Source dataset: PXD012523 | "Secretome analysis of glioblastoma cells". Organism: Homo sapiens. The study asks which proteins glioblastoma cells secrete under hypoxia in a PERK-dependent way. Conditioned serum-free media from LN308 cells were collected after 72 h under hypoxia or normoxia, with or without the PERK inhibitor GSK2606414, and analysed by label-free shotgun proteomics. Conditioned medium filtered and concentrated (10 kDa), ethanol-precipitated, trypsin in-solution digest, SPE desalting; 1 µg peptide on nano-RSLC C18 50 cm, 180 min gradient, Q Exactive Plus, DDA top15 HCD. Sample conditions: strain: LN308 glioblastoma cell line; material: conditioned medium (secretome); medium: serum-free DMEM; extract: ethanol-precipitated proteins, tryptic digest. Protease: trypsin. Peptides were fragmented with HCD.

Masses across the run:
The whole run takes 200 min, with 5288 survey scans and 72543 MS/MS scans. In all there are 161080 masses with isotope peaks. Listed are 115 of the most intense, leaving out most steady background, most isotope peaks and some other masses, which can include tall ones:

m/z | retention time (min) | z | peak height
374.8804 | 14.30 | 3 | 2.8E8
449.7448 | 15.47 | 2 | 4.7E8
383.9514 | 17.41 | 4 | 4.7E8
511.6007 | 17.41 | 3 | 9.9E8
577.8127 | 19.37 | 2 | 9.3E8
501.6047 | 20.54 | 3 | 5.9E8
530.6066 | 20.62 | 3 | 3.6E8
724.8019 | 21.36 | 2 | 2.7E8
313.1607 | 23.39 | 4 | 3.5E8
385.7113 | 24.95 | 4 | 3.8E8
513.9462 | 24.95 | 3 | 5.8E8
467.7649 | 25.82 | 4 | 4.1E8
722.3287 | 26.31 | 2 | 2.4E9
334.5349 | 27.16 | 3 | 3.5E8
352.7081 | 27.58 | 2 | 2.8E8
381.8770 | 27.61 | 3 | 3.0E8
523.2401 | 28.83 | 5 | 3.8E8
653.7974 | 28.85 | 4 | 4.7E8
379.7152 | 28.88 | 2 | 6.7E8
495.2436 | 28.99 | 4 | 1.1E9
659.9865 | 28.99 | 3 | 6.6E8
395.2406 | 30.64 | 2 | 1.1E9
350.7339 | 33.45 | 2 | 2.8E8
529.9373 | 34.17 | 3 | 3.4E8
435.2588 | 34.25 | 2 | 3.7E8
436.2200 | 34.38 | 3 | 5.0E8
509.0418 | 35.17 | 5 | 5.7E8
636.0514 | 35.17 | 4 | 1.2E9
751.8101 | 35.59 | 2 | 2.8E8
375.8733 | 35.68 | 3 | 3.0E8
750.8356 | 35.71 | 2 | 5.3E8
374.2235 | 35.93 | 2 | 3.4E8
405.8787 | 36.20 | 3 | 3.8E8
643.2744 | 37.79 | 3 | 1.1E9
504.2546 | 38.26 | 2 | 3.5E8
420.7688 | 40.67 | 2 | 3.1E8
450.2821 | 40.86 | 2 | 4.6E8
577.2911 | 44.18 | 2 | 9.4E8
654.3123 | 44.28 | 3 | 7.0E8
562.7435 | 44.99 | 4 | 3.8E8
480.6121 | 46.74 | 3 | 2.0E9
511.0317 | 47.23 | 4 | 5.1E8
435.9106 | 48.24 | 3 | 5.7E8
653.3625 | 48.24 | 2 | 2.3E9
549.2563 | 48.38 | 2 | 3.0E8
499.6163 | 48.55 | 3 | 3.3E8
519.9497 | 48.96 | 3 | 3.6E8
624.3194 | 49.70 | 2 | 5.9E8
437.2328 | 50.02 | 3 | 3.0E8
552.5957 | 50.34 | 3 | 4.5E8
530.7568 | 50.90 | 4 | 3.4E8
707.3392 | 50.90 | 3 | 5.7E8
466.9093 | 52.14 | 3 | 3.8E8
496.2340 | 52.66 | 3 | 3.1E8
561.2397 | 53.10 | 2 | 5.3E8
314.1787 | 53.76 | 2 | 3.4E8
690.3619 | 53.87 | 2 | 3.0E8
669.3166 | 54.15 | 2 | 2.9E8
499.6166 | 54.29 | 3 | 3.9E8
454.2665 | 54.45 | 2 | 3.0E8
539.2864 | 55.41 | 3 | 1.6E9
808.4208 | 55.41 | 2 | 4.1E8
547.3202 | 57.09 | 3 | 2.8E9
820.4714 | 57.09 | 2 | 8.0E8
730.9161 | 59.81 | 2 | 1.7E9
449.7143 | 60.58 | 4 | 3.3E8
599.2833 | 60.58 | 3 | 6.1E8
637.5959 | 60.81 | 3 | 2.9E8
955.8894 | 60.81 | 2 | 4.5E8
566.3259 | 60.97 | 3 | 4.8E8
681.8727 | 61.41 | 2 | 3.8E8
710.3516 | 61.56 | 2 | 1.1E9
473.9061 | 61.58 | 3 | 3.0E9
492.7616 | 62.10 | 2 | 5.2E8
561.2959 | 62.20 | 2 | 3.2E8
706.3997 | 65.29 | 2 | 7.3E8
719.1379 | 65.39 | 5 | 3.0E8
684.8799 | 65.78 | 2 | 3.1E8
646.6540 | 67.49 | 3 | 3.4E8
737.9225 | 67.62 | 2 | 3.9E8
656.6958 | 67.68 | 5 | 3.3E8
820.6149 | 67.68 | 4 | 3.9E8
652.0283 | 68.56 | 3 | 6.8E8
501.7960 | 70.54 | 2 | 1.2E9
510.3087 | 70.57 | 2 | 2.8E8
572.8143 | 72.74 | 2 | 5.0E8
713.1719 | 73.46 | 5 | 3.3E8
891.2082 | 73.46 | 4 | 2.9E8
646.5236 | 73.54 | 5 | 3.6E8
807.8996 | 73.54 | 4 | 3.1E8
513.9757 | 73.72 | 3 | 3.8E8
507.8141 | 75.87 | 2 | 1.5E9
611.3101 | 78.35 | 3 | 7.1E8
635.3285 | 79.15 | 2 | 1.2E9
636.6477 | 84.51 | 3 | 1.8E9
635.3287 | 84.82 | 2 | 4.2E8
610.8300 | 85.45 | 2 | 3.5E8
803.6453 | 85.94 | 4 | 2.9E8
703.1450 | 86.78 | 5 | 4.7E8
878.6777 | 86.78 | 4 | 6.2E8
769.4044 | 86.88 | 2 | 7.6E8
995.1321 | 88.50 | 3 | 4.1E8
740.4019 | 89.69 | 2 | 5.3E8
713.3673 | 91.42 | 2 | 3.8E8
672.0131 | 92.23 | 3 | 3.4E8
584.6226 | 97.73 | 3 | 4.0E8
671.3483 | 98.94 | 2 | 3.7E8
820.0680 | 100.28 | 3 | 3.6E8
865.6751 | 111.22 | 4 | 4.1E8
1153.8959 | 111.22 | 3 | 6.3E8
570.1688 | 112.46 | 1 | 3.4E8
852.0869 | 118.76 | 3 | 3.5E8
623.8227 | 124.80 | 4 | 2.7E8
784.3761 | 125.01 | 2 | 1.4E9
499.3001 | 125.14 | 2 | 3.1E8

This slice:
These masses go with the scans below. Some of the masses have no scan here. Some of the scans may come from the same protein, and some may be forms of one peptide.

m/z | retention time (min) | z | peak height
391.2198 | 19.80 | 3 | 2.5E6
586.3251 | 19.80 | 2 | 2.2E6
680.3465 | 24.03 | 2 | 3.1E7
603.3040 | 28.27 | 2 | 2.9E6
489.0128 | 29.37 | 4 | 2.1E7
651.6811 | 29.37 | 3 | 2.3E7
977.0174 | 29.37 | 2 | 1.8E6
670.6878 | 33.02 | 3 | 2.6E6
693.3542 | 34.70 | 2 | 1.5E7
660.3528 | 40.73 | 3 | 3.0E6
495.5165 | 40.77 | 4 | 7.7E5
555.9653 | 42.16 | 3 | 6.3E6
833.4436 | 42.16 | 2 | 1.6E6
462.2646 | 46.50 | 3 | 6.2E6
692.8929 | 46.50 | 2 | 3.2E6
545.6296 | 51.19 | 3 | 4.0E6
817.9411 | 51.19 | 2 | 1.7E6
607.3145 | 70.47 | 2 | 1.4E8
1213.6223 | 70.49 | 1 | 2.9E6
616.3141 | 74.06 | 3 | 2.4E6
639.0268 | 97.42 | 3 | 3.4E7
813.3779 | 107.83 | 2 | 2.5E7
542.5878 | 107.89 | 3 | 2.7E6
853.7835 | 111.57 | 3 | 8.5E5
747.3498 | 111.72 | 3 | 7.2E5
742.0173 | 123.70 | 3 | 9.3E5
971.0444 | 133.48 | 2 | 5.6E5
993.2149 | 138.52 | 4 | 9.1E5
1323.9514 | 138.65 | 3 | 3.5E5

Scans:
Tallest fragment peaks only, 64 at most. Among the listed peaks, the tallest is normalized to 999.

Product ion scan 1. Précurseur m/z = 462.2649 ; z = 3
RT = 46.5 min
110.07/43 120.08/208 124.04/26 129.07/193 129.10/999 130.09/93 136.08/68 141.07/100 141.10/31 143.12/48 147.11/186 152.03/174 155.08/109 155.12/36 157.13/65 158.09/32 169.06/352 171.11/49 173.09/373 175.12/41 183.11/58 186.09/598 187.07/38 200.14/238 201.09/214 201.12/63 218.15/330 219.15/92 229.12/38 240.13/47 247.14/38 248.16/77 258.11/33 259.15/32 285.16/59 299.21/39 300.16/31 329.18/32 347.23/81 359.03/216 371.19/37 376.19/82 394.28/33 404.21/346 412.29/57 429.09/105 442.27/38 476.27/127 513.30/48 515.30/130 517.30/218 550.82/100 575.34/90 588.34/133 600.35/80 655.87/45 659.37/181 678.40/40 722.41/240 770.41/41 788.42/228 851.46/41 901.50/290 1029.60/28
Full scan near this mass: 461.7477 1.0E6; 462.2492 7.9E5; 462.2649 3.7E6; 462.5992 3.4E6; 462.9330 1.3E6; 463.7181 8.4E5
Explained peaks: y1 at 147.11, y2 at 218.15, y4 at 404.21, y5 at 517.30, y5++ at 259.15, y6 at 588.34, y7 at 659.37, y8 at 788.42, y9 at 901.50, y10 at 1029.60, y10++ at 515.30, y11++ at 550.82, y12++ at 600.35, b2 at 186.09, b3 at 285.16, y1-H2O at 129.10, y1-NH3 at 130.09, y2-H2O at 200.14, y2-NH3 at 201.12, y3-H2O at 329.18, y8-H2O at 770.41, y13-NH3++ at 655.87, b2-NH3 at 169.06, b9-NH3 at 851.46, a2 at 158.09, int(VA-CO) at 143.12, int(VA) at 171.11, int(EA-CO) at 173.09, int(GE) at 187.07, int(EA) at 201.09, int(GEA) at 258.11, int(VAK) at 299.21, int(LGE) at 300.16, int(ALGE) at 371.19, int(VAKL) at 412.29, int(AKLE) at 442.27
Leading candidate: GQVAKLEAALGEAK
Match confidence: 99%
From: Prelamin-A/C (LMNA, P02545)

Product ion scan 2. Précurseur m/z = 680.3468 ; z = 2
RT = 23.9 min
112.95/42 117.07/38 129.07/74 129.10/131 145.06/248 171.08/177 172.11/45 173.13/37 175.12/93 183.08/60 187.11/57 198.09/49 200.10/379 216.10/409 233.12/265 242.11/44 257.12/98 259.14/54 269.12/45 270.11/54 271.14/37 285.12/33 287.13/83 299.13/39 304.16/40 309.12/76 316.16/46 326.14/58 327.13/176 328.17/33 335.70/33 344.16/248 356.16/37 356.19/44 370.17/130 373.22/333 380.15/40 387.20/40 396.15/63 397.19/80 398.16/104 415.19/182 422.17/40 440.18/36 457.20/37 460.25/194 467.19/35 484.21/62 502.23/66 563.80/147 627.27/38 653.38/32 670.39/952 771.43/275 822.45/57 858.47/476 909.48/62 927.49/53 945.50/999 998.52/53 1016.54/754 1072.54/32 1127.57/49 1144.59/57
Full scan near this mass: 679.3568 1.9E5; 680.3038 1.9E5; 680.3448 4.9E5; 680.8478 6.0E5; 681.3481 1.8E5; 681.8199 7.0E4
Explained peaks: y1 at 175.12, y3 at 373.22, y4 at 460.25, y6 at 670.39, y7 at 771.43, y8 at 858.47, y9 at 945.50, y10 at 1016.54, y11 at 1144.59, b2 at 145.06, b3 at 216.10, b4 at 344.16, b5 at 415.19, b6 at 502.23, y2-NH3 at 259.14, y3-NH3 at 356.19, y9-H2O at 927.49, y10-H2O at 998.52, y11-NH3 at 1127.57, y11-H2O++ at 563.80, b3-H2O at 198.09, b4-H2O at 326.14, b4-NH3 at 327.13, b5-H2O at 397.19, b5-NH3 at 398.16, b6-H2O at 484.21, a2 at 117.07, a4 at 316.16, a5 at 387.20, int(GA) at 129.07, int(AQ-CO) at 172.11, int(AQ) at 200.10, int(GAQ) at 257.12, int(QAS-H2O) at 269.12, int(AQA) at 271.14, int(QAS) at 287.13
Leading candidate: SGAQASSTPLSPTR
Match confidence: 99%
From: Prelamin-A/C (LMNA, P02545)

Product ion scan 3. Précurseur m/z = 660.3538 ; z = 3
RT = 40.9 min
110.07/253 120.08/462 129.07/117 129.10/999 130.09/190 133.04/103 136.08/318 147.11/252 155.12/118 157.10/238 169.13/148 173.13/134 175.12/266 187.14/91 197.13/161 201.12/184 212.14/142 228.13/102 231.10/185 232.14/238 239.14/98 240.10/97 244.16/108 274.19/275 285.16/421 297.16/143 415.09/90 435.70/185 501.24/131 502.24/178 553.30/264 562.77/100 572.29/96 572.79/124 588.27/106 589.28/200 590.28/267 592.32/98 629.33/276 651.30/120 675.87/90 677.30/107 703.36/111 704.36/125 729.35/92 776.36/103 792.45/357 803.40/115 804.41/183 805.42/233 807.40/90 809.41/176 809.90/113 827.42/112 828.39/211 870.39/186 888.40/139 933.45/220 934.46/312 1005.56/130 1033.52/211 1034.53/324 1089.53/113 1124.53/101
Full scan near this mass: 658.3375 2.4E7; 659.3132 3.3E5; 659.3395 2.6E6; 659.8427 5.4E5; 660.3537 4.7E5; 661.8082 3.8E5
Explained peaks: y1 at 147.11, y5 at 592.32, y7 at 792.45, y9 at 1005.56, y12++ at 675.87, b7 at 629.33, b9 at 827.42, y1-H2O at 129.10, y1-NH3 at 130.09, b2-NH3 at 239.14, b9-H2O at 809.41, immonium F at 120.08
Leading candidate: [+26.0157]-TKSTGGAPTFNVTVTKTDK
Match confidence: 35%
From: Profilin-1 (PFN1, P07737), if the peptide is right

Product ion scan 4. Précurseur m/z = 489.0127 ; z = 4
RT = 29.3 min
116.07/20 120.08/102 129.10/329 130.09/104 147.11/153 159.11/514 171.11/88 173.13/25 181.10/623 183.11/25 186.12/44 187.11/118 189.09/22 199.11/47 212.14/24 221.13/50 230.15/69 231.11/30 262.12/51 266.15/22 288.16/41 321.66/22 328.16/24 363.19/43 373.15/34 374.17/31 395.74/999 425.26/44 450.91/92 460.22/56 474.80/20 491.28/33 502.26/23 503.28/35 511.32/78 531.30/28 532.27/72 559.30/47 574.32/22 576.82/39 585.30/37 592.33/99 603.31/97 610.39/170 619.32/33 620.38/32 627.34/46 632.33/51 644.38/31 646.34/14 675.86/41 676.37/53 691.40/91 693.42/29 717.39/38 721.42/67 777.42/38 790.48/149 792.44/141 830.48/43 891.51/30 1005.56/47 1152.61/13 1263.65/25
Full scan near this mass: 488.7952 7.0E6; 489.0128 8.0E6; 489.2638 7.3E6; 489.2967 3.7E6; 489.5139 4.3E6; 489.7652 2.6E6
Explained peaks: y1 at 147.11, y3 at 363.19, y4 at 491.28, y5 at 592.33, y6 at 691.40, y7 at 792.44, y8 at 891.51, y9 at 1005.56, y9++ at 503.28, y10 at 1152.61, y10++ at 576.82, y11++ at 627.34, y12++ at 675.86, y12+++ at 450.91, b2 at 230.15, b6 at 532.27, b7 at 603.31, y1-H2O at 129.10, y1-NH3 at 130.09, y5-H2O at 574.32, b2-H2O at 212.14, b7-H2O at 585.30, int(PTFN) at 460.22, immonium F at 120.08, y12++ isotope at 676.37
Leading candidate: TKSTGGAPTFNVTVTKTDK
Match confidence: 99%
From: Profilin-1 (PFN1, P07737)

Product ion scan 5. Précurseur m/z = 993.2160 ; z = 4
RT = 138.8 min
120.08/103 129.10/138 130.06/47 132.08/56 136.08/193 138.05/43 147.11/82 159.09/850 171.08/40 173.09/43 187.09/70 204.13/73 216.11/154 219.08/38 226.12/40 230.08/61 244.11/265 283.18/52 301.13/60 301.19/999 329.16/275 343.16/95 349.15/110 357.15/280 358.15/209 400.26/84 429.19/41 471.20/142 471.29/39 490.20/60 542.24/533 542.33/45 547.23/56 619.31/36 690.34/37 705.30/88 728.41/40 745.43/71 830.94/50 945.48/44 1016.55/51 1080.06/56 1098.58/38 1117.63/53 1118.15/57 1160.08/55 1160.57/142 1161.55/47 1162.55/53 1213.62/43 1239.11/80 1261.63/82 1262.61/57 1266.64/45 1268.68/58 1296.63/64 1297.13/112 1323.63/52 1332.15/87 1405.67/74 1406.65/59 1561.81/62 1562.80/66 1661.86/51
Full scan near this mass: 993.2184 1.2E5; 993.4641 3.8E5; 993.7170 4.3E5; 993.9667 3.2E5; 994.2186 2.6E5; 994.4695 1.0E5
Explained peaks: y1 at 147.11, y2 at 204.13, y3 at 301.19, y4 at 400.26, y5 at 471.29, y6 at 542.33, y7 at 728.41, y11 at 1098.58, y12 at 1213.62, y15 at 1561.81, y16++ at 830.94, y21++ at 1080.06, y22++ at 1160.08, y24++ at 1239.11, y25++ at 1296.63, y26++ at 1332.15, y27++ at 1405.67, b2 at 171.08, b3 at 357.15, b4 at 471.20, b5 at 542.24, b6 at 705.30, y1-H2O at 129.10, y3-H2O at 283.18, y26-NH3++ at 1323.63, a3 at 329.16, int(GW-CO) at 216.11, int(M[+15.9949]A) at 219.08, int(DN) at 230.08, int(GW) at 244.11, int(WN) at 301.13, int(IDN) at 343.16, int(NAY) at 349.15, int(GWN) at 358.15, int(GWNA) at 429.19, int(DNLM[+15.9949]) at 490.20, immonium Y at 136.08, immonium W at 159.09, y25++ isotope at 1297.13
Leading candidate: [+42.0106]-AGWNAYIDNLM[+15.9949]ADGTC[+57.0215]QDAAIVGYKDSPSVWAAVPGK
Match confidence: 99%
From: Profilin-1 (PFN1, P07737)

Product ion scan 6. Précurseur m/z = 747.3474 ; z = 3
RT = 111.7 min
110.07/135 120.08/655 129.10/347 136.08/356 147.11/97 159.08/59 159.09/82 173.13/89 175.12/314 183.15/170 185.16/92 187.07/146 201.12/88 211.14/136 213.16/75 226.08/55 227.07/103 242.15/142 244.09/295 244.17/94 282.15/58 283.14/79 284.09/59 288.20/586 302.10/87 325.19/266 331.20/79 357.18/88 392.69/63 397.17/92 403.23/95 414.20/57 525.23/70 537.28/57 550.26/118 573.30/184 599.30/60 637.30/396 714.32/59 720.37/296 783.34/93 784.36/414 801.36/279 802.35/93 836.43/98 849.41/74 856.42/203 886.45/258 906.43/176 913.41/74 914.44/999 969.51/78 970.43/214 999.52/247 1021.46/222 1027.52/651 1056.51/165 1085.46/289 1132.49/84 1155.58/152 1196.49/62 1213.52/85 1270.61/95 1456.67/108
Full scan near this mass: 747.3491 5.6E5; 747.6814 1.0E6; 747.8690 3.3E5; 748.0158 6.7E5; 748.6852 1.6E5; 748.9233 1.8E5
Explained peaks: y1 at 175.12, y2 at 288.20, y3 at 403.23, y4 at 550.26, y5 at 637.30, y6 at 784.36, y6++ at 392.69, y7 at 913.41, y8 at 970.43, y9 at 1085.46, y10 at 1213.52, b5 at 599.30, b6 at 714.32, b7 at 801.36, b8 at 914.44, b9 at 1027.52, b10 at 1155.58, b11 at 1270.61, b13 at 1456.67, y5-CH4SO at 573.30, y6-CH4SO at 720.37, y7-CH4SO at 849.41, y8-CH4SO at 906.43, y9-CH4SO at 1021.46, y10-NH3 at 1196.49, b7-H2O at 783.34, a8 at 886.45, int(GE-CO) at 159.08, int(SL-CO) at 173.13, int(VI-CO) at 185.16, int(GE) at 187.07, int(SL) at 201.12, int(VI) at 213.16, int(LQ) at 242.15, int(QD) at 244.09, int(DGE-H2O) at 284.09, int(DGE) at 302.10, int(LQD) at 357.18, int(LQDG) at 414.20, immonium F at 120.08
Leading candidate: C[+39.9949]SVIRDSLLQDGEFSM[+15.9949]DLR
Match confidence: 70%
From: Profilin-1 (PFN1, P07737), if the peptide is right

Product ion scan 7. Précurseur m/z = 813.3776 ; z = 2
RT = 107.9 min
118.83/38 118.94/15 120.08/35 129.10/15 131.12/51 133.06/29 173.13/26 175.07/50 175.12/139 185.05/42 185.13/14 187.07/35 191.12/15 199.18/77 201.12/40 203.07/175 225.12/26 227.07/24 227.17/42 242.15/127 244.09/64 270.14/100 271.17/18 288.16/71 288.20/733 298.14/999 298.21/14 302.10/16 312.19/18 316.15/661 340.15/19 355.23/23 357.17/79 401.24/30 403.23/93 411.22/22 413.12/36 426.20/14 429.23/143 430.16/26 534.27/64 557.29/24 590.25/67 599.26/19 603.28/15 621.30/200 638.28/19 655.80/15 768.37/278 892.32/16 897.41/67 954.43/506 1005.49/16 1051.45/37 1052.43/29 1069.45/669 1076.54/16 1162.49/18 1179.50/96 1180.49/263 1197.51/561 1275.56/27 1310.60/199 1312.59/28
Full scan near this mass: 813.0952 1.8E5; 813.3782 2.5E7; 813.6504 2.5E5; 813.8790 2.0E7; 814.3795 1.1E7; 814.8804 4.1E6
Explained peaks: y1 at 175.12, y2 at 288.20, y3 at 403.23, y4 at 534.27, y5 at 621.30, y6 at 768.37, y7 at 897.41, y8 at 954.43, y9 at 1069.45, y10 at 1197.51, y10++ at 599.26, y11 at 1310.60, y11++ at 655.80, b2 at 203.07, b3 at 316.15, b4 at 429.23, b5 at 557.29, y2-NH3 at 271.17, y5-H2O at 603.28, y9-H2O at 1051.45, y9-NH3 at 1052.43, y10-H2O at 1179.50, y10-NH3 at 1180.49, y10-H2O++ at 590.25, b2-H2O at 185.05, b3-H2O at 298.14, b4-H2O at 411.22, a2 at 175.07, a3 at 288.16, a4 at 401.24, int(SL-CO) at 173.13, int(GE) at 187.07, int(LL-CO) at 199.18, int(SL) at 201.12, int(LL) at 227.17, int(LQ) at 242.15, int(QD) at 244.09, int(DGE) at 302.10, int(LLQ) at 355.23, int(LQD) at 357.17, int(QDGE) at 430.16, immonium F at 120.08
Leading candidate: DSLLQDGEFSMDLR
Match confidence: 99%
From: Profilin-1 (PFN1, P07737)

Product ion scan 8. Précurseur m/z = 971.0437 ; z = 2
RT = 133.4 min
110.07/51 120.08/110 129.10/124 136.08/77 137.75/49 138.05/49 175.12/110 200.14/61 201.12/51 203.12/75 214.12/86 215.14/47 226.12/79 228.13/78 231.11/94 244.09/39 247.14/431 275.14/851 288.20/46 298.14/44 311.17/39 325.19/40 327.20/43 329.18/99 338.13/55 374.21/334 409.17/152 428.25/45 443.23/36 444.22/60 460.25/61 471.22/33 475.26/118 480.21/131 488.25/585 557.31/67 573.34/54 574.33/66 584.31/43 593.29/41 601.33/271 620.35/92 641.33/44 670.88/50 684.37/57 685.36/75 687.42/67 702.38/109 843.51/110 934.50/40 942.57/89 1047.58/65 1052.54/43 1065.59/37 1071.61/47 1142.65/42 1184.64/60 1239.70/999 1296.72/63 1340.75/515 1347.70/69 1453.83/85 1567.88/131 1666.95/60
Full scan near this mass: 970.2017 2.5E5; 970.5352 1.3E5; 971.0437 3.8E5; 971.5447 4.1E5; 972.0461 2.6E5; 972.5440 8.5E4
Explained peaks: y1 at 175.12, y4 at 475.26, y5 at 574.33, y6 at 687.42, y8 at 843.51, y9 at 942.57, y10 at 1071.61, y11 at 1142.65, y12 at 1239.70, y12++ at 620.35, y13 at 1340.75, y13++ at 670.88, y14 at 1453.83, y15 at 1567.88, y16 at 1666.95, b2 at 275.14, b3 at 374.21, b4 at 488.25, b5 at 601.33, b6 at 702.38, y5-NH3 at 557.31, b4-NH3 at 471.22, b5-NH3 at 584.31, b6-H2O at 684.37, b6-NH3 at 685.36, a2 at 247.14, a4 at 460.25, a5 at 573.34, int(NI-CO) at 200.14, int(VN) at 214.12, int(IT) at 215.14, int(NI) at 228.13, int(PAE) at 298.14, int(NIT-H2O) at 311.17, int(VNI) at 327.20, int(NIT) at 329.18, int(VNIT) at 428.25, immonium F at 120.08
Leading candidate: [+26.0157]-TFVNITPAEVGVLVGKDR
Match confidence: 75%
From: Profilin-1 (PFN1, P07737), if the peptide is right

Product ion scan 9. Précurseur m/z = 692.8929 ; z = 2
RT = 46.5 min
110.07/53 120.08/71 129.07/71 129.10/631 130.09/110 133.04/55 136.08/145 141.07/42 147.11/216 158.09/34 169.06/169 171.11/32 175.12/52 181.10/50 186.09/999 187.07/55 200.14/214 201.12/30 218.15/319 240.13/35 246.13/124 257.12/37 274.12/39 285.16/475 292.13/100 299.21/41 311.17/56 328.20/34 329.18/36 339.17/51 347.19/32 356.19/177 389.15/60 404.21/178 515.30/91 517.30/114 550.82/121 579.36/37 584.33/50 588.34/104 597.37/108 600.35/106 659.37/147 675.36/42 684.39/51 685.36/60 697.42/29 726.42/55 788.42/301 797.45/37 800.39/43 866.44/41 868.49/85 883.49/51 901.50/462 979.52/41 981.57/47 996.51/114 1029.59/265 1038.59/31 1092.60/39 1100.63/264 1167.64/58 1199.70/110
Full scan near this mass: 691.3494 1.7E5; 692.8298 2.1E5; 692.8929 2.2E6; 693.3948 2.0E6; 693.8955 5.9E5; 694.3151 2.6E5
Same neutral mass as scan 1, at another charge and at about the same time. Recurring here: that scan's y6, y7, y8, y9, y10, y10++, y11++ and y12++.
Explained peaks: y1 at 147.11, y2 at 218.15, y3 at 347.19, y4 at 404.21, y5 at 517.30, y6 at 588.34, y7 at 659.37, y8 at 788.42, y9 at 901.50, y10 at 1029.59, y10++ at 515.30, y11 at 1100.63, y11++ at 550.82, y12 at 1199.70, y12++ at 600.35, b2 at 186.09, b3 at 285.16, b4 at 356.19, b6 at 597.37, b7 at 726.42, b8 at 797.45, b9 at 868.49, b10 at 981.57, b11 at 1038.59, b12 at 1167.64, b12++ at 584.33, y1-H2O at 129.10, y1-NH3 at 130.09, y2-H2O at 200.14, y2-NH3 at 201.12, y3-H2O at 329.18, y9-H2O at 883.49, b2-NH3 at 169.06, b4-NH3 at 339.17, b6-H2O at 579.36, a2 at 158.09, a4 at 328.20, prec-NH3++ at 684.39, int(VA) at 171.11, int(GE) at 187.07, int(VAK) at 299.21
Leading candidate: GQVAKLEAALGEAK
Match confidence: 99%
From: Prelamin-A/C (LMNA, P02545)
Probably mixed in: C[+57.0215]LDPVDTPNPTR, 2+, precursor 692.83. Ions: y1 at 175.12, b2 at 274.12, b3 at 389.15, y6 at 685.36, y7 at 800.39, y9 at 996.51

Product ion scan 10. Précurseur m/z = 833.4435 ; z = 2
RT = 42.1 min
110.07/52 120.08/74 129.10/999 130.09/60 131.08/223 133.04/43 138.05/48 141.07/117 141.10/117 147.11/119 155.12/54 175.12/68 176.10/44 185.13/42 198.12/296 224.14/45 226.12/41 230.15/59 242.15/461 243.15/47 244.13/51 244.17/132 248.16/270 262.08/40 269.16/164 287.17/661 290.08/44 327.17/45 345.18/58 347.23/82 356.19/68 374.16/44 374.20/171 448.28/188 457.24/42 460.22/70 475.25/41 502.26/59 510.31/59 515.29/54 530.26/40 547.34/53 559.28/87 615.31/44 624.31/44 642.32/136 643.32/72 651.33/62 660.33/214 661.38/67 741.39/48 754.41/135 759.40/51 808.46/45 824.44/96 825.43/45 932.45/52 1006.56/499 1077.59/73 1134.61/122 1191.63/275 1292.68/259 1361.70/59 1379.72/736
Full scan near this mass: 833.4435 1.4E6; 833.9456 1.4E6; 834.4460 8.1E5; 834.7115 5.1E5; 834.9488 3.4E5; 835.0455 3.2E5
Explained peaks: y1 at 147.11, y2 at 248.16, y3 at 347.23, y4 at 448.28, y5 at 547.34, y6 at 661.38, y7 at 808.46, y9 at 1006.56, y10 at 1077.59, y11 at 1134.61, y12 at 1191.63, y13 at 1292.68, y14 at 1379.72, y15++ at 754.41, b2 at 287.17, b3 at 374.20, b4 at 475.25, b7 at 660.33, y1-H2O at 129.10, y1-NH3 at 130.09, y2-H2O at 230.15, y14-H2O at 1361.70, b2-H2O at 269.16, b3-H2O at 356.19, b4-H2O at 457.24, b7-H2O at 642.32, b13-H2O++ at 651.33, a1 at 131.08, prec-H2O++ at 824.44, int(GAP) at 226.12, int(GAPT) at 327.17, int(PTFN) at 460.22, int(PTFNV) at 559.28, immonium F at 120.08
Leading candidate: [+57.0215]-TKSTGGAPTFNVTVTK
Match confidence: 85%
From: Profilin-1 (PFN1, P07737)

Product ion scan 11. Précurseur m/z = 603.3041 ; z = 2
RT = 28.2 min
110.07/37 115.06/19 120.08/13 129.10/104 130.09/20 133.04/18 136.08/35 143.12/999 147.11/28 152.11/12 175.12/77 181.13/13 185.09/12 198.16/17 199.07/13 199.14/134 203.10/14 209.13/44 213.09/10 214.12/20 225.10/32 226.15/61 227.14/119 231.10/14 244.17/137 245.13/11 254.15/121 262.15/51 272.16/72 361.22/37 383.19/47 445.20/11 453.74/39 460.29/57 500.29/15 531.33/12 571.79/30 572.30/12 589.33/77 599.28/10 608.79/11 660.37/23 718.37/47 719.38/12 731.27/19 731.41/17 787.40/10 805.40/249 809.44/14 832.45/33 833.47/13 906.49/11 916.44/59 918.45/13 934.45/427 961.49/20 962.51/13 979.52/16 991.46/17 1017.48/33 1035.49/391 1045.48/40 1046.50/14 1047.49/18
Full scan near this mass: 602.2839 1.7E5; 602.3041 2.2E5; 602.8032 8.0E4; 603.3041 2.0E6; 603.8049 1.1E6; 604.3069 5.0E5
Explained peaks: y1 at 175.12, y2 at 262.15, y3 at 361.22, y4 at 460.29, y5 at 589.33, y6 at 718.37, y7 at 805.40, y8 at 934.45, y9 at 1035.49, b2 at 272.16, y2-NH3 at 245.13, y7-H2O at 787.40, y8-H2O at 916.44, y9-H2O at 1017.48, b2-H2O at 254.15, b3-H2O at 383.19, a1 at 143.12, a2 at 244.17, int(VV) at 199.14, int(TE-CO) at 203.10, int(TE-H2O) at 213.09, int(TE) at 231.10
Leading candidate: [+57.0215]-ITESEEVVSR
Match confidence: 80%
From: Prelamin-A/C (LMNA, P02545), if the peptide is right

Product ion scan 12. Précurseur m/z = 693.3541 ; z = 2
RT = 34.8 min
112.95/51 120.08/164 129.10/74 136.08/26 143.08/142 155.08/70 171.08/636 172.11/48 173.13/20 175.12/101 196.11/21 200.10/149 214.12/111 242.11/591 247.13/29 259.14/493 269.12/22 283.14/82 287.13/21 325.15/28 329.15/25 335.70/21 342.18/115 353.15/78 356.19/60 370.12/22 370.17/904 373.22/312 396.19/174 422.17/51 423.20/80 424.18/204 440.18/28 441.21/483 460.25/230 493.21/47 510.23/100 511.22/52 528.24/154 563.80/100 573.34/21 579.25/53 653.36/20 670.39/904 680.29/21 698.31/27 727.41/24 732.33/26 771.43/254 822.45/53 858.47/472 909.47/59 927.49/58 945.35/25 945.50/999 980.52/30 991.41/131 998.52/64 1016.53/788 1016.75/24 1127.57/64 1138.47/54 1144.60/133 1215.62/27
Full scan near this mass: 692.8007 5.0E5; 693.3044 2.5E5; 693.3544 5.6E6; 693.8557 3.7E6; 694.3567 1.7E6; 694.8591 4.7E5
Relative to scan 2, this peptide measures about 26.01 Da heavier. Recurring here: scan 2's y3, y4, y6, y7, y8, y9, y10 and y11. Moved by the same mass: that scan's b2 to 171.08, b3 to 242.11, b4 to 370.17, b5 to 441.21, b6 to 528.24.
Explained peaks: y1 at 175.12, y3 at 373.22, y4 at 460.25, y6 at 670.39, y7 at 771.43, y8 at 858.47, y9 at 945.50, y10 at 1016.53, y11 at 1144.60, y12 at 1215.62, b2 at 171.08, b3 at 242.11, b4 at 370.17, b5 at 441.21, b6 at 528.24, y2-NH3 at 259.14, y3-NH3 at 356.19, y6-NH3 at 653.36, y9-H2O at 927.49, y10-H2O at 998.52, y11-NH3 at 1127.57, y11-H2O++ at 563.80, b4-NH3 at 353.15, b5-H2O at 423.20, b5-NH3 at 424.18, b6-H2O at 510.23, b8-H2O at 698.31, a2 at 143.08, a3 at 214.12, a4 at 342.18, int(AQ-CO) at 172.11, int(AQ) at 200.10, int(QAS-H2O) at 269.12, int(QAS) at 287.13
Leading candidate: [+26.0157]-SGAQASSTPLSPTR
Match confidence: 85%
From: Prelamin-A/C (LMNA, P02545)

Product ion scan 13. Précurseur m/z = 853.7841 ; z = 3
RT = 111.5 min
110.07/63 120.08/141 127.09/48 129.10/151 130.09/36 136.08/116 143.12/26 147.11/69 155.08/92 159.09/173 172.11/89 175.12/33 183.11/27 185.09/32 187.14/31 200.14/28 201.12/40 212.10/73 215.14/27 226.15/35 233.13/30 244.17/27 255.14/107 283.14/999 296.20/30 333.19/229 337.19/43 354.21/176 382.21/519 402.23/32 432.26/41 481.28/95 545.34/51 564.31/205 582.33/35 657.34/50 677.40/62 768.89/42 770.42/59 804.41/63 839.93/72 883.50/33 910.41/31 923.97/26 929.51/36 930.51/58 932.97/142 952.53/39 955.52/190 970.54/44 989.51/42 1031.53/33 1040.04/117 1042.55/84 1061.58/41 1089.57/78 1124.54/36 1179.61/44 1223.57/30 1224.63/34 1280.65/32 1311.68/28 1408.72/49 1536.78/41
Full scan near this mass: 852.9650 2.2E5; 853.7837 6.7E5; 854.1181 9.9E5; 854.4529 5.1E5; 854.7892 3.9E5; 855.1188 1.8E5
Explained peaks: y1 at 147.11, y2 at 333.19, y3 at 432.26, y4 at 545.34, y8 at 955.52, y9 at 1042.55, y10 at 1179.61, y11 at 1280.65, y13 at 1408.72, y15 at 1536.78, y15++ at 768.89, y16++ at 804.41, y17++ at 839.93, y18++ at 932.97, y19++ at 989.51, y20++ at 1040.04, y21++ at 1089.57, b2 at 155.08, b3 at 283.14, b4 at 382.21, b5 at 481.28, b9 at 952.53, y1-H2O at 129.10, y1-NH3 at 130.09, y18-H2O++ at 923.97, b6-H2O at 564.31, b7-H2O at 677.40, a2 at 127.09, a3 at 255.14, a4 at 354.21, int(VT-H2O) at 183.11, int(SP) at 185.09, int(TI-CO) at 187.14, int(VT) at 201.12, int(TI) at 215.14, immonium H at 110.07, immonium W at 159.09
Leading candidate: [+26.0157]-AGQVVTIWAAGAGATHSPPTDLVWK
Match confidence: 90%
From: Prelamin-A/C (LMNA, P02545)

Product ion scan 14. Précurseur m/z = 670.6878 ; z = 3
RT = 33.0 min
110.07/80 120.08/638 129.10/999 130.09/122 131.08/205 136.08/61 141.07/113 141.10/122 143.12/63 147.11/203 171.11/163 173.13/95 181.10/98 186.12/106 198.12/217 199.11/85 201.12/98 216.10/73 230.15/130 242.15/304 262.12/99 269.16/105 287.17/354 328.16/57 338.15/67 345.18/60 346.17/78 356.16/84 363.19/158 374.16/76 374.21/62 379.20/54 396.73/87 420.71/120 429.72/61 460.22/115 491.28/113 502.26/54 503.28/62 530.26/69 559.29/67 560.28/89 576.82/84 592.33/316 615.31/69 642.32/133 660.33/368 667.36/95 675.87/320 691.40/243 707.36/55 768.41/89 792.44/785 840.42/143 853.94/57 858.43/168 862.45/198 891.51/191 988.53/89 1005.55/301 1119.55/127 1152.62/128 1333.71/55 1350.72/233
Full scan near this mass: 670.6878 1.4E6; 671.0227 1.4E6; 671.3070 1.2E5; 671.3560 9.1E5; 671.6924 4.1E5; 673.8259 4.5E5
Relative to scan 4, the neutral mass is about 57.02 Da heavier. The peaks in common include that scan's y6, y7, y8, y9, y9++, y10, y10++ and y12++. Moved by the same mass: scan 4's b2 to 287.17, b7 to 660.33.
Explained peaks: y1 at 147.11, y3 at 363.19, y4 at 491.28, y5 at 592.33, y6 at 691.40, y7 at 792.44, y7++ at 396.73, y8 at 891.51, y9 at 1005.55, y9++ at 503.28, y10 at 1152.62, y10++ at 576.82, y12 at 1350.72, y12++ at 675.87, y15++ at 768.41, y17++ at 862.45, b2 at 287.17, b7 at 660.33, b8++ at 379.20, b9 at 858.43, b9++ at 429.72, b11 at 1119.55, b11++ at 560.28, y1-H2O at 129.10, y1-NH3 at 130.09, y3-H2O at 345.18, y9-NH3 at 988.53, y12-NH3++ at 667.36, y17-NH3++ at 853.94, b2-H2O at 269.16, b7-H2O at 642.32, b9-H2O at 840.42, b9-H2O++ at 420.71, a1 at 131.08, int(PT-CO) at 171.11, int(VT-CO) at 173.13, int(PT-H2O) at 181.10, int(PT) at 199.11, int(VT) at 201.12, int(TGG) at 216.10, int(TK) at 230.15, int(FN) at 262.12, int(PTFN) at 460.22, int(PTFNV) at 559.29, immonium F at 120.08
Leading candidate: [+57.0215]-TKSTGGAPTFNVTVTKTDK
Match confidence: 70%
From: Profilin-1 (PFN1, P07737), if the peptide is right

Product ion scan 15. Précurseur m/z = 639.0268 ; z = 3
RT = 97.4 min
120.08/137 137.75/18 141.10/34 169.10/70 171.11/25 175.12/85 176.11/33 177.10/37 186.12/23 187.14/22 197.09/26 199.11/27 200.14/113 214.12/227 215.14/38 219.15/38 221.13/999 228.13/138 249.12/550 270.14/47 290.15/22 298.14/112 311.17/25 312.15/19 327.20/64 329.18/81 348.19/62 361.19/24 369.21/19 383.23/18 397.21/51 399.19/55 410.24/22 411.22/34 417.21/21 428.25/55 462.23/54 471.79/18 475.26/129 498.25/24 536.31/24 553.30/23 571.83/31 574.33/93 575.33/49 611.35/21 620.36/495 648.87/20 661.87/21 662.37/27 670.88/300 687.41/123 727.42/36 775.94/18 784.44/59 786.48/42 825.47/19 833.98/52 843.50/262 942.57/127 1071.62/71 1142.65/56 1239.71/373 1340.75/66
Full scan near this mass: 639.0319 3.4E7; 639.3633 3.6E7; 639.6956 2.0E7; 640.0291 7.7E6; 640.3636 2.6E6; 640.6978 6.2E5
Explained peaks: y1 at 175.12, y2 at 290.15, y4 at 475.26, y5 at 574.33, y6 at 687.41, y7 at 786.48, y8 at 843.50, y9 at 942.57, y9++ at 471.79, y10 at 1071.62, y10++ at 536.31, y11 at 1142.65, y11++ at 571.83, y12 at 1239.71, y12++ at 620.36, y13 at 1340.75, y13++ at 670.88, y14++ at 727.42, y15++ at 784.44, y16++ at 833.98, b2 at 249.12, b3 at 348.19, b4 at 462.23, y12-H2O++ at 611.35, y13-H2O++ at 661.87, y15-NH3++ at 775.94, y16-NH3++ at 825.47, a2 at 221.13, int(PA-CO) at 141.10, int(PA) at 169.10, int(TP-CO) at 171.11, int(GK) at 186.12, int(IT-CO) at 187.14, int(TP) at 199.11, int(NI-CO) at 200.14, int(VN) at 214.12, int(IT) at 215.14, int(NI) at 228.13, int(TPA) at 270.14, int(PAE) at 298.14, int(NIT-H2O) at 311.17, int(VNI) at 327.20, int(NIT) at 329.18, int(FVN) at 361.19, int(ITPA) at 383.23, int(PAEV) at 397.21, int(TPAE) at 399.19, int(VNIT) at 428.25, int(PAEVGV) at 553.30, immonium F at 120.08, y13-H2O++ isotope at 662.37
Leading candidate: TFVNITPAEVGVLVGKDR
Match confidence: 99%
From: Profilin-1 (PFN1, P07737)

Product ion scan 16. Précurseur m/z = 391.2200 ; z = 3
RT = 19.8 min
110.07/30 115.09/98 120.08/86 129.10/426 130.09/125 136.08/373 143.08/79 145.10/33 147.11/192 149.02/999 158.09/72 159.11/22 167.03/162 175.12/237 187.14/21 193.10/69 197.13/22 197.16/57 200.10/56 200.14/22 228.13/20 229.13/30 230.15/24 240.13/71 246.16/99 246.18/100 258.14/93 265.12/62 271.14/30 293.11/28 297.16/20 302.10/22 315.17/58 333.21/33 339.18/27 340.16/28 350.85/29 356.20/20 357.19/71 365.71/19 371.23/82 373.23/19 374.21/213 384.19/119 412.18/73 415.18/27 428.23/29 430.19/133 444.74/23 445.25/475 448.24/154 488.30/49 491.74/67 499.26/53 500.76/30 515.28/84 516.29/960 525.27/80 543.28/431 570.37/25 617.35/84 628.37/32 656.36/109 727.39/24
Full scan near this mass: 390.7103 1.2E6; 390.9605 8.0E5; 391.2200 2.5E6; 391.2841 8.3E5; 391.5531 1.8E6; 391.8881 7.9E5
Explained peaks: y1 at 175.12, y2 at 246.16, y3 at 374.21, y4 at 445.25, y5 at 516.29, b2 at 258.14, b3 at 315.17, b4 at 430.19, b5 at 543.28, b6 at 656.36, b7 at 727.39, b10++ at 499.26, y1-NH3 at 158.09, y2-NH3 at 229.13, y3-H2O at 356.20, y3-NH3 at 357.19, y4-NH3 at 428.23, b2-H2O at 240.13, b3-H2O at 297.16, b4-H2O at 412.18, b5-H2O at 525.27, a2 at 230.15, a5 at 515.28, a6 at 628.37, int(AA-CO) at 115.09, int(AA) at 143.08, int(AQ) at 200.10, int(AAQ) at 271.14, int(EGD) at 302.10, int(EGDL) at 415.18
Leading candidate: KEGDLIAAQAR
Match confidence: 99%
From: Prelamin-A/C (LMNA, P02545)

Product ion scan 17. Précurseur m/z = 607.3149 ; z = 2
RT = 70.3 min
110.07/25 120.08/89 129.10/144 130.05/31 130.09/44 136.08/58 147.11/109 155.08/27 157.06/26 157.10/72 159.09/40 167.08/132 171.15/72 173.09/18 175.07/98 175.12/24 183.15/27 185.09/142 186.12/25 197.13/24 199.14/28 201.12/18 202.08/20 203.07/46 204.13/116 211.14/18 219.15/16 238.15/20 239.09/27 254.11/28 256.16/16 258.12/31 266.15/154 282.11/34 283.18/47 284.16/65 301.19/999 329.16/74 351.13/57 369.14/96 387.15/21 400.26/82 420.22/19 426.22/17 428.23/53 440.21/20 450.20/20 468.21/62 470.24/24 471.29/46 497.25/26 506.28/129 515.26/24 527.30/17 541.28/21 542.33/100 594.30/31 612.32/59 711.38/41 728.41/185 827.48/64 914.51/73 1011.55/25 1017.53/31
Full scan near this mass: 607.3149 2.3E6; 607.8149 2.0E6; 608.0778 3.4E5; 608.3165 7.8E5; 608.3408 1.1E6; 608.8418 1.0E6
Against scan 5, this peptide measures about 2756.22 Da lighter. Recurring here: that scan's y1, y2, y3, y4, y5, y6 and y7.
Explained peaks: y1 at 147.11, y2 at 204.13, y3 at 301.19, y4 at 400.26, y5 at 471.29, y6 at 542.33, y7 at 728.41, y8 at 827.48, y9 at 914.51, y10 at 1011.55, y10++ at 506.28, b2 at 203.07, b4 at 387.15, y1-H2O at 129.10, y1-NH3 at 130.09, y2-H2O at 186.12, y3-H2O at 283.18, y3-NH3 at 284.16, y7-NH3 at 711.38, b3-H2O at 282.11, b4-H2O at 369.14, b5-H2O at 468.21, a2 at 175.07, int(PG) at 155.08, int(SP-CO) at 157.10, int(SP-H2O) at 167.08, int(SP) at 185.09, int(VP) at 197.13, int(WA) at 258.12, int(WAA) at 329.16, int(VWAA) at 428.23, int(PSVW) at 470.24, int(PSVWA) at 541.28, int(PSVWAA) at 612.32, immonium W at 159.09
Leading candidate: DSPSVWAAVPGK
Match confidence: 99%
From: Profilin-1 (PFN1, P07737)

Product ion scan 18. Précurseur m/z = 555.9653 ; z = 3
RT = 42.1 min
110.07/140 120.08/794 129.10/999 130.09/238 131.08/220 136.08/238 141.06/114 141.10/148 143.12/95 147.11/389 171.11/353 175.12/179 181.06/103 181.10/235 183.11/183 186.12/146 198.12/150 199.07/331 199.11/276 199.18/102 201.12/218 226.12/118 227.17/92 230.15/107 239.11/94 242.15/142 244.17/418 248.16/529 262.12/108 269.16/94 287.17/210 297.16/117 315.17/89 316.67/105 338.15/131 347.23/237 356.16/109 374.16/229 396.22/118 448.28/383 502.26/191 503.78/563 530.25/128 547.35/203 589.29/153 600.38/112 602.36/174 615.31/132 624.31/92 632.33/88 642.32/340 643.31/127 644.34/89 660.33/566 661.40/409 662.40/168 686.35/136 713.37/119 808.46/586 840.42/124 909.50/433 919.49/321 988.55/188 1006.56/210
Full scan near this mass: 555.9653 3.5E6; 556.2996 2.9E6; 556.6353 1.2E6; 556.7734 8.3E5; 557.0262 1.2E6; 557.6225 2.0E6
Same neutral mass as scan 10, in a different charge state and at about the same time. Recurring here: scan 10's b7, y1, y2, y3, y4, y5, y7 and y9.
Explained peaks: y1 at 147.11, y2 at 248.16, y3 at 347.23, y4 at 448.28, y5 at 547.35, y7 at 808.46, y8 at 909.50, y9 at 1006.56, y9++ at 503.78, b2 at 287.17, b6 at 589.29, b7 at 660.33, y1-H2O at 129.10, y1-NH3 at 130.09, y2-H2O at 230.15, y9-H2O at 988.55, b2-H2O at 269.16, b7-H2O at 642.32, b9-H2O at 840.42, a1 at 131.08, int(PT-CO) at 171.11, int(PT-H2O) at 181.10, int(VT-H2O) at 183.11, int(PT) at 199.11, int(VT) at 201.12, int(GAP) at 226.12, int(FN) at 262.12, int(NVT-H2O) at 297.16, int(NVT) at 315.17, immonium F at 120.08
Leading candidate: [+57.0215]-TKSTGGAPTFNVTVTK
Match confidence: 55%
Not ruled out: TK[+57.0215]STGGAPTFNVTVTK (15%)
The doubt is over which residue is modified.
From: Profilin-1 (PFN1, P07737), if the peptide is right

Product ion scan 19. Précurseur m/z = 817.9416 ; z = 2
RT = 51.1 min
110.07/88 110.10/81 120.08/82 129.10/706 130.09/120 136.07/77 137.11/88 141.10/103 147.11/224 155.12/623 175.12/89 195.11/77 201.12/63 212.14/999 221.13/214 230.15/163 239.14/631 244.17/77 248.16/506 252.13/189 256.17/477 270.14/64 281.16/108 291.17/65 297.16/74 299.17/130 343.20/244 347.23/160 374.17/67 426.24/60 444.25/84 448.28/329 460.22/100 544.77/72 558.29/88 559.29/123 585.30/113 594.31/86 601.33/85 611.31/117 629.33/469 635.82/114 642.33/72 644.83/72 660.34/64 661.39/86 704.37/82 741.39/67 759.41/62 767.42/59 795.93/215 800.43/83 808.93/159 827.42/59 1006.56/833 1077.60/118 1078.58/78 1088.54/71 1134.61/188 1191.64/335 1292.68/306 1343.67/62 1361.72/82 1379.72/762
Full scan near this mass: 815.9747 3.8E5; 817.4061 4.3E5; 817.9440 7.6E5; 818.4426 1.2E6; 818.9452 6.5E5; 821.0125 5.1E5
Compared with scan 10, the neutral mass is about 31.00 Da lighter. Recurring here: scan 10's y4, y6, y9, y10, y11, y12, y13 and y14. Shifted by that mass: that scan's b2 to 256.17, b3 to 343.20, b4 to 444.25, b7 to 629.33.
Explained peaks: y1 at 147.11, y2 at 248.16, y3 at 347.23, y4 at 448.28, y6 at 661.39, y9 at 1006.56, y10 at 1077.60, y11 at 1134.61, y12 at 1191.64, y13 at 1292.68, y14 at 1379.72, b2 at 256.17, b3 at 343.20, b4 at 444.25, b6 at 558.29, b7 at 629.33, b9 at 827.42, b11 at 1088.54, b11++ at 544.77, b12++ at 594.31, b13++ at 644.83, y1-H2O at 129.10, y1-NH3 at 130.09, y2-H2O at 230.15, y14-H2O at 1361.72, b2-NH3 at 239.14, b4-H2O at 426.24, b7-H2O at 611.31, b12-H2O++ at 585.30, b13-H2O++ at 635.82, a7 at 601.33, prec-H2O++ at 808.93, int(VT) at 201.12, int(APT-H2O) at 252.13, int(APT) at 270.14, int(PTFN) at 460.22, int(PTFNV) at 559.29, int(PTFNVT) at 660.34, immonium F at 120.08
Leading candidate: [+26.0157]-TKSTGGAPTFNVTVTK
Match confidence: 70%
From: Profilin-1 (PFN1, P07737), if the peptide is right

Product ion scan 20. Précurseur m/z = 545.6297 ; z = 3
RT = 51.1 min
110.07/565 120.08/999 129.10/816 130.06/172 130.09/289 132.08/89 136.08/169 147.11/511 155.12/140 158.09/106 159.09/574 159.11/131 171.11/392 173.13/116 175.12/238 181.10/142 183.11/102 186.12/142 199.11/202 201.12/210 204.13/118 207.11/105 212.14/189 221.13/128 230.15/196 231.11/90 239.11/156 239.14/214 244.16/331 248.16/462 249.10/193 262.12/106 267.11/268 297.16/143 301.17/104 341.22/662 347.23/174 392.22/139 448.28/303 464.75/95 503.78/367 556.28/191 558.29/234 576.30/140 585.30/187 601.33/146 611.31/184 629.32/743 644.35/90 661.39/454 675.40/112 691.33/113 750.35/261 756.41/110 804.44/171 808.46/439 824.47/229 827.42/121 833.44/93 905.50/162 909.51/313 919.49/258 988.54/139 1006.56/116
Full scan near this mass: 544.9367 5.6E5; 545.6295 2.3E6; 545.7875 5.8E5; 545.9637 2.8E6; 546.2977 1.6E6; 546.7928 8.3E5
Compared with scan 10, the neutral mass is about 31.01 Da lighter. The peaks in common include that scan's y1, y2, y3, y4, y6, y7 and y9. Moved by the same mass: that scan's b7 to 629.32.
Explained peaks: y1 at 147.11, y2 at 248.16, y3 at 347.23, y4 at 448.28, y6 at 661.39, y7 at 808.46, y8 at 909.51, y9 at 1006.56, y9++ at 503.78, b6 at 558.29, b7 at 629.32, b9 at 827.42, y1-H2O at 129.10, y1-NH3 at 130.09, y2-H2O at 230.15, y9-H2O at 988.54, b2-NH3 at 239.14, b7-H2O at 611.31, b12-H2O++ at 585.30, a7 at 601.33, int(PT-CO) at 171.11, int(VT-CO) at 173.13, int(PT-H2O) at 181.10, int(VT-H2O) at 183.11, int(PT) at 199.11, int(VT) at 201.12, int(FN) at 262.12, immonium F at 120.08
Leading candidate: [+26.0157]-TKSTGGAPTFNVTVTK
Match confidence: 55%
From: Profilin-1 (PFN1, P07737), if the peptide is right

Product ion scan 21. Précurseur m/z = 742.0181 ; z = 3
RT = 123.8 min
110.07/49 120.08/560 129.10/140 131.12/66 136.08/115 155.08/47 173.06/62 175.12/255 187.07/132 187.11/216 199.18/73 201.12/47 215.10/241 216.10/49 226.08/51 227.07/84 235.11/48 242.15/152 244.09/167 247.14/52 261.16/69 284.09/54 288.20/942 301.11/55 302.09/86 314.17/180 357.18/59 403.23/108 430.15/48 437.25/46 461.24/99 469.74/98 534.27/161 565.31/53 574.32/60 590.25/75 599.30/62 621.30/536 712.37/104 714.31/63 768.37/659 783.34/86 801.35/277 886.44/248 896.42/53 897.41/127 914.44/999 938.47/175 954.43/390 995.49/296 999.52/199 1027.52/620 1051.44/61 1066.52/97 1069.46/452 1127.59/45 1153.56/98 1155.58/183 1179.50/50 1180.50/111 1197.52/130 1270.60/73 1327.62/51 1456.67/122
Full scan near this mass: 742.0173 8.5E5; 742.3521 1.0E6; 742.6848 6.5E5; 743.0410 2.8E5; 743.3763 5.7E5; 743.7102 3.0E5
Relative to scan 7, this peptide measures about 598.29 Da heavier. Shared peaks include that scan's y3, y4, y5, y6, y7, y8, y9 and y10. Moved by the same mass: that scan's b2 to 801.35 (b7 here), b3 to 914.44 (b8 here), b4 to 1027.52 (b9 here), b5 to 1155.58 (b10 here).
Explained peaks: y1 at 175.12, y2 at 288.20, y3 at 403.23, y4 at 534.27, y5 at 621.30, y6 at 768.37, y7 at 897.41, y8 at 954.43, y9 at 1069.46, y10 at 1197.52, b5 at 599.30, b6 at 714.31, b7 at 801.35, b8 at 914.44, b9 at 1027.52, b10 at 1155.58, b11 at 1270.60, b12 at 1327.62, b13 at 1456.67, y9-H2O at 1051.44, y10-H2O at 1179.50, y10-NH3 at 1180.50, y10-H2O++ at 590.25, b7-H2O at 783.34, b8-H2O at 896.42, a8 at 886.44, a9 at 999.52, a10 at 1127.59, int(DG) at 173.06, int(GE) at 187.07, int(SV) at 187.11, int(SL) at 201.12, int(QD-CO) at 216.10, int(FS) at 235.11, int(LQ) at 242.15, int(QD) at 244.09, int(DGE-H2O) at 284.09, int(QDG) at 301.11, int(DGE) at 302.09, int(LQD) at 357.18, int(QDGE) at 430.15, immonium F at 120.08
Leading candidate: C[+39.9949]SVIRDSLLQDGEFSMDLR
Match confidence: 70%
From: Profilin-1 (PFN1, P07737), if the peptide is right

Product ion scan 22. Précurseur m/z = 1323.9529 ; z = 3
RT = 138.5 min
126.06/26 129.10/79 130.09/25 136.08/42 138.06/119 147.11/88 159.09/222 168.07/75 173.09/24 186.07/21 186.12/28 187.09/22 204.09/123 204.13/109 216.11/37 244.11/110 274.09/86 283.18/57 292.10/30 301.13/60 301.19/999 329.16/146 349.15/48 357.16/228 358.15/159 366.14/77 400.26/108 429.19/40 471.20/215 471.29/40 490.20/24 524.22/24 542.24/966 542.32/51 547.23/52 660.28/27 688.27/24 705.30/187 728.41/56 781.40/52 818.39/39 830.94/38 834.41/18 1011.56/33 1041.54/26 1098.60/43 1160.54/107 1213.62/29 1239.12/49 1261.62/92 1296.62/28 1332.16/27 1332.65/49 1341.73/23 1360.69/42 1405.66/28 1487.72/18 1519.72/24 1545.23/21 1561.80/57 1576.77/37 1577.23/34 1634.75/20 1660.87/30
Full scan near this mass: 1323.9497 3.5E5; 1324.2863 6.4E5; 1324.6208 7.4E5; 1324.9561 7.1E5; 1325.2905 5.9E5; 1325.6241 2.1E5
The same neutral mass as scan 5, in a different charge state and at about the same time. Shared peaks include scan 5's y7, y11, y12, y15, y16++, y24++, y25++ and y27++.
Explained peaks: y1 at 147.11, y2 at 204.13, y3 at 301.19, y4 at 400.26, y5 at 471.29, y6 at 542.32, y7 at 728.41, y10 at 1011.56, y11 at 1098.60, y12 at 1213.62, y15 at 1561.80, y15++ at 781.40, y16 at 1660.87, y16++ at 830.94, y24++ at 1239.12, y25++ at 1296.62, y27++ at 1405.66, b3 at 357.16, b4 at 471.20, b5 at 542.24, b6 at 705.30, b7 at 818.39, b10 at 1160.54, y1-H2O at 129.10, y1-NH3 at 130.09, y2-H2O at 186.12, y3-H2O at 283.18, b5-H2O at 524.22, b6-NH3 at 688.27, a3 at 329.16, int(GW-CO) at 216.11, int(GW) at 244.11, int(WN) at 301.13, int(NAY) at 349.15, int(GWN) at 358.15, int(GWNA) at 429.19, immonium Y at 136.08, immonium W at 159.09
Leading candidate: [+42.0106]-AGWNAYIDNLM[+15.9949]ADGTC[+57.0215]QDAAIVGYKDSPSVWAAVPGK
Match confidence: 99%
From: Profilin-1 (PFN1, P07737)

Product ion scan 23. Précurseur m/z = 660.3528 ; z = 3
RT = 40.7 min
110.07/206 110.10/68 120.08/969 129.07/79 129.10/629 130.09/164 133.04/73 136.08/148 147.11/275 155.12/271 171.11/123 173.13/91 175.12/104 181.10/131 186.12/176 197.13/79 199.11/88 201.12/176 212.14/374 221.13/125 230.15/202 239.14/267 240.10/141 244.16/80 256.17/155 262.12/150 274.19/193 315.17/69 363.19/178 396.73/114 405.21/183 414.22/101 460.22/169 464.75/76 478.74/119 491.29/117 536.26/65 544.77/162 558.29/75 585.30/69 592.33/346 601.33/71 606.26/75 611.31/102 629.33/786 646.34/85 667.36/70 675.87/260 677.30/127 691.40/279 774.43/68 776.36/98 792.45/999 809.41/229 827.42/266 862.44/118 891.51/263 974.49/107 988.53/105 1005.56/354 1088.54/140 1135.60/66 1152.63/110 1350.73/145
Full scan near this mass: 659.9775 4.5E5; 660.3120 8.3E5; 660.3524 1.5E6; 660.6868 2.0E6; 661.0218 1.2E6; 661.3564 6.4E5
Compared with scan 4, this peptide measures about 26.01 Da heavier. Recurring here: scan 4's y4, y5, y6, y7, y8, y9, y10 and y12++. Moved by the same mass: that scan's b2 to 256.17, b6 to 558.29, b7 to 629.33.
Explained peaks: y1 at 147.11, y3 at 363.19, y4 at 491.29, y5 at 592.33, y6 at 691.40, y7 at 792.45, y7++ at 396.73, y8 at 891.51, y9 at 1005.56, y10 at 1152.63, y12 at 1350.73, y12++ at 675.87, y17++ at 862.44, b2 at 256.17, b6 at 558.29, b7 at 629.33, b7++ at 315.17, b9 at 827.42, b9++ at 414.22, b10 at 974.49, b11 at 1088.54, b11++ at 544.77, y1-H2O at 129.10, y1-NH3 at 130.09, y7-H2O at 774.43, y9-NH3 at 988.53, y10-NH3 at 1135.60, y12-NH3++ at 667.36, b2-NH3 at 239.14, b7-H2O at 611.31, b9-H2O at 809.41, b9-H2O++ at 405.21, b10-H2O++ at 478.74, b11-NH3++ at 536.26, b12-H2O++ at 585.30, a7 at 601.33, int(GA) at 129.07, int(PT-CO) at 171.11, int(VT-CO) at 173.13, int(PT-H2O) at 181.10, int(PT) at 199.11, int(VT) at 201.12, int(TK-H2O) at 212.14, int(TK) at 230.15, int(FN) at 262.12, int(PTFN) at 460.22, immonium F at 120.08
Leading candidate: [+26.0157]-TKSTGGAPTFNVTVTKTDK
Match confidence: 85%
From: Profilin-1 (PFN1, P07737)

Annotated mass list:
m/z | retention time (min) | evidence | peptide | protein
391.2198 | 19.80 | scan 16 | KEGDLIAAQAR | LMNA
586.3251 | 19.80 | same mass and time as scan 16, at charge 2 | KEGDLIAAQAR | LMNA
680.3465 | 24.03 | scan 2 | SGAQASSTPLSPTR | LMNA
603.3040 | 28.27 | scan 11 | [+57.0215]-ITESEEVVSR (uncertain) | LMNA, if the peptide is right
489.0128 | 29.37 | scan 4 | TKSTGGAPTFNVTVTKTDK | PFN1
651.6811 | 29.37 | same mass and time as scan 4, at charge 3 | TKSTGGAPTFNVTVTKTDK | PFN1
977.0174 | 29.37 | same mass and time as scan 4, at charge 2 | TKSTGGAPTFNVTVTKTDK | PFN1
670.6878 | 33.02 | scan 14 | [+57.0215]-TKSTGGAPTFNVTVTKTDK (uncertain) | PFN1, if the peptide is right
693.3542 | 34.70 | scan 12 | [+26.0157]-SGAQASSTPLSPTR | LMNA
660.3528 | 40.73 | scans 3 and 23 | [+26.0157]-TKSTGGAPTFNVTVTKTDK | PFN1
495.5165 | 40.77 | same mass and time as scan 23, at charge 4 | [+26.0157]-TKSTGGAPTFNVTVTKTDK | PFN1
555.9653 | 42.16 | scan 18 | [+57.0215]-TKSTGGAPTFNVTVTK (uncertain) | PFN1, if the peptide is right
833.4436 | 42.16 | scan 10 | [+57.0215]-TKSTGGAPTFNVTVTK | PFN1
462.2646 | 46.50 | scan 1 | GQVAKLEAALGEAK | LMNA
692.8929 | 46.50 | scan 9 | GQVAKLEAALGEAK | LMNA
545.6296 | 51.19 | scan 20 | [+26.0157]-TKSTGGAPTFNVTVTK (uncertain) | PFN1, if the peptide is right
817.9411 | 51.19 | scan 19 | [+26.0157]-TKSTGGAPTFNVTVTK (uncertain) | PFN1, if the peptide is right
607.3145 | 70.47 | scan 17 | DSPSVWAAVPGK | PFN1
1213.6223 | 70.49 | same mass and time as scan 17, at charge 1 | DSPSVWAAVPGK | PFN1
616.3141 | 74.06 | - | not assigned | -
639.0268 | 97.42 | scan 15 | TFVNITPAEVGVLVGKDR | PFN1
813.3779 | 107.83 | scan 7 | DSLLQDGEFSMDLR | PFN1
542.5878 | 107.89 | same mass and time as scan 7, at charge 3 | DSLLQDGEFSMDLR | PFN1
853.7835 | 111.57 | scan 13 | [+26.0157]-AGQVVTIWAAGAGATHSPPTDLVWK | LMNA
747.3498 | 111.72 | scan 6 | C[+39.9949]SVIRDSLLQDGEFSM[+15.9949]DLR (uncertain) | PFN1, if the peptide is right
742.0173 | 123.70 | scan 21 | C[+39.9949]SVIRDSLLQDGEFSMDLR (uncertain) | PFN1, if the peptide is right
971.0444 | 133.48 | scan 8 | [+26.0157]-TFVNITPAEVGVLVGKDR (uncertain) | PFN1, if the peptide is right
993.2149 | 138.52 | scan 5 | [+42.0106]-AGWNAYIDNLM[+15.9949]ADGTC[+57.0215]QDAAIVGYKDSPSVWAAVPGK | PFN1
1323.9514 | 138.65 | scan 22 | [+42.0106]-AGWNAYIDNLM[+15.9949]ADGTC[+57.0215]QDAAIVGYKDSPSVWAAVPGK | PFN1

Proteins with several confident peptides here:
- Scans 1, 2, 9, 12, 13 and 16: 4 peptides of Prelamin-A/C (LMNA, P02545). These scans cover residues 12-25, 123-133, 167-180 and 491-515 of its 664 residues. Scan 11 may belong here too.
- Scans 4, 5, 7, 10, 15, 17, 22 and 23: 6 peptides of Profilin-1 (PFN1, P07737). These scans cover residues 2-56 and 76-108 of its 140 residues. Scans 3, 6, 8, 14, 18, 19, 20 and 21 may belong here too.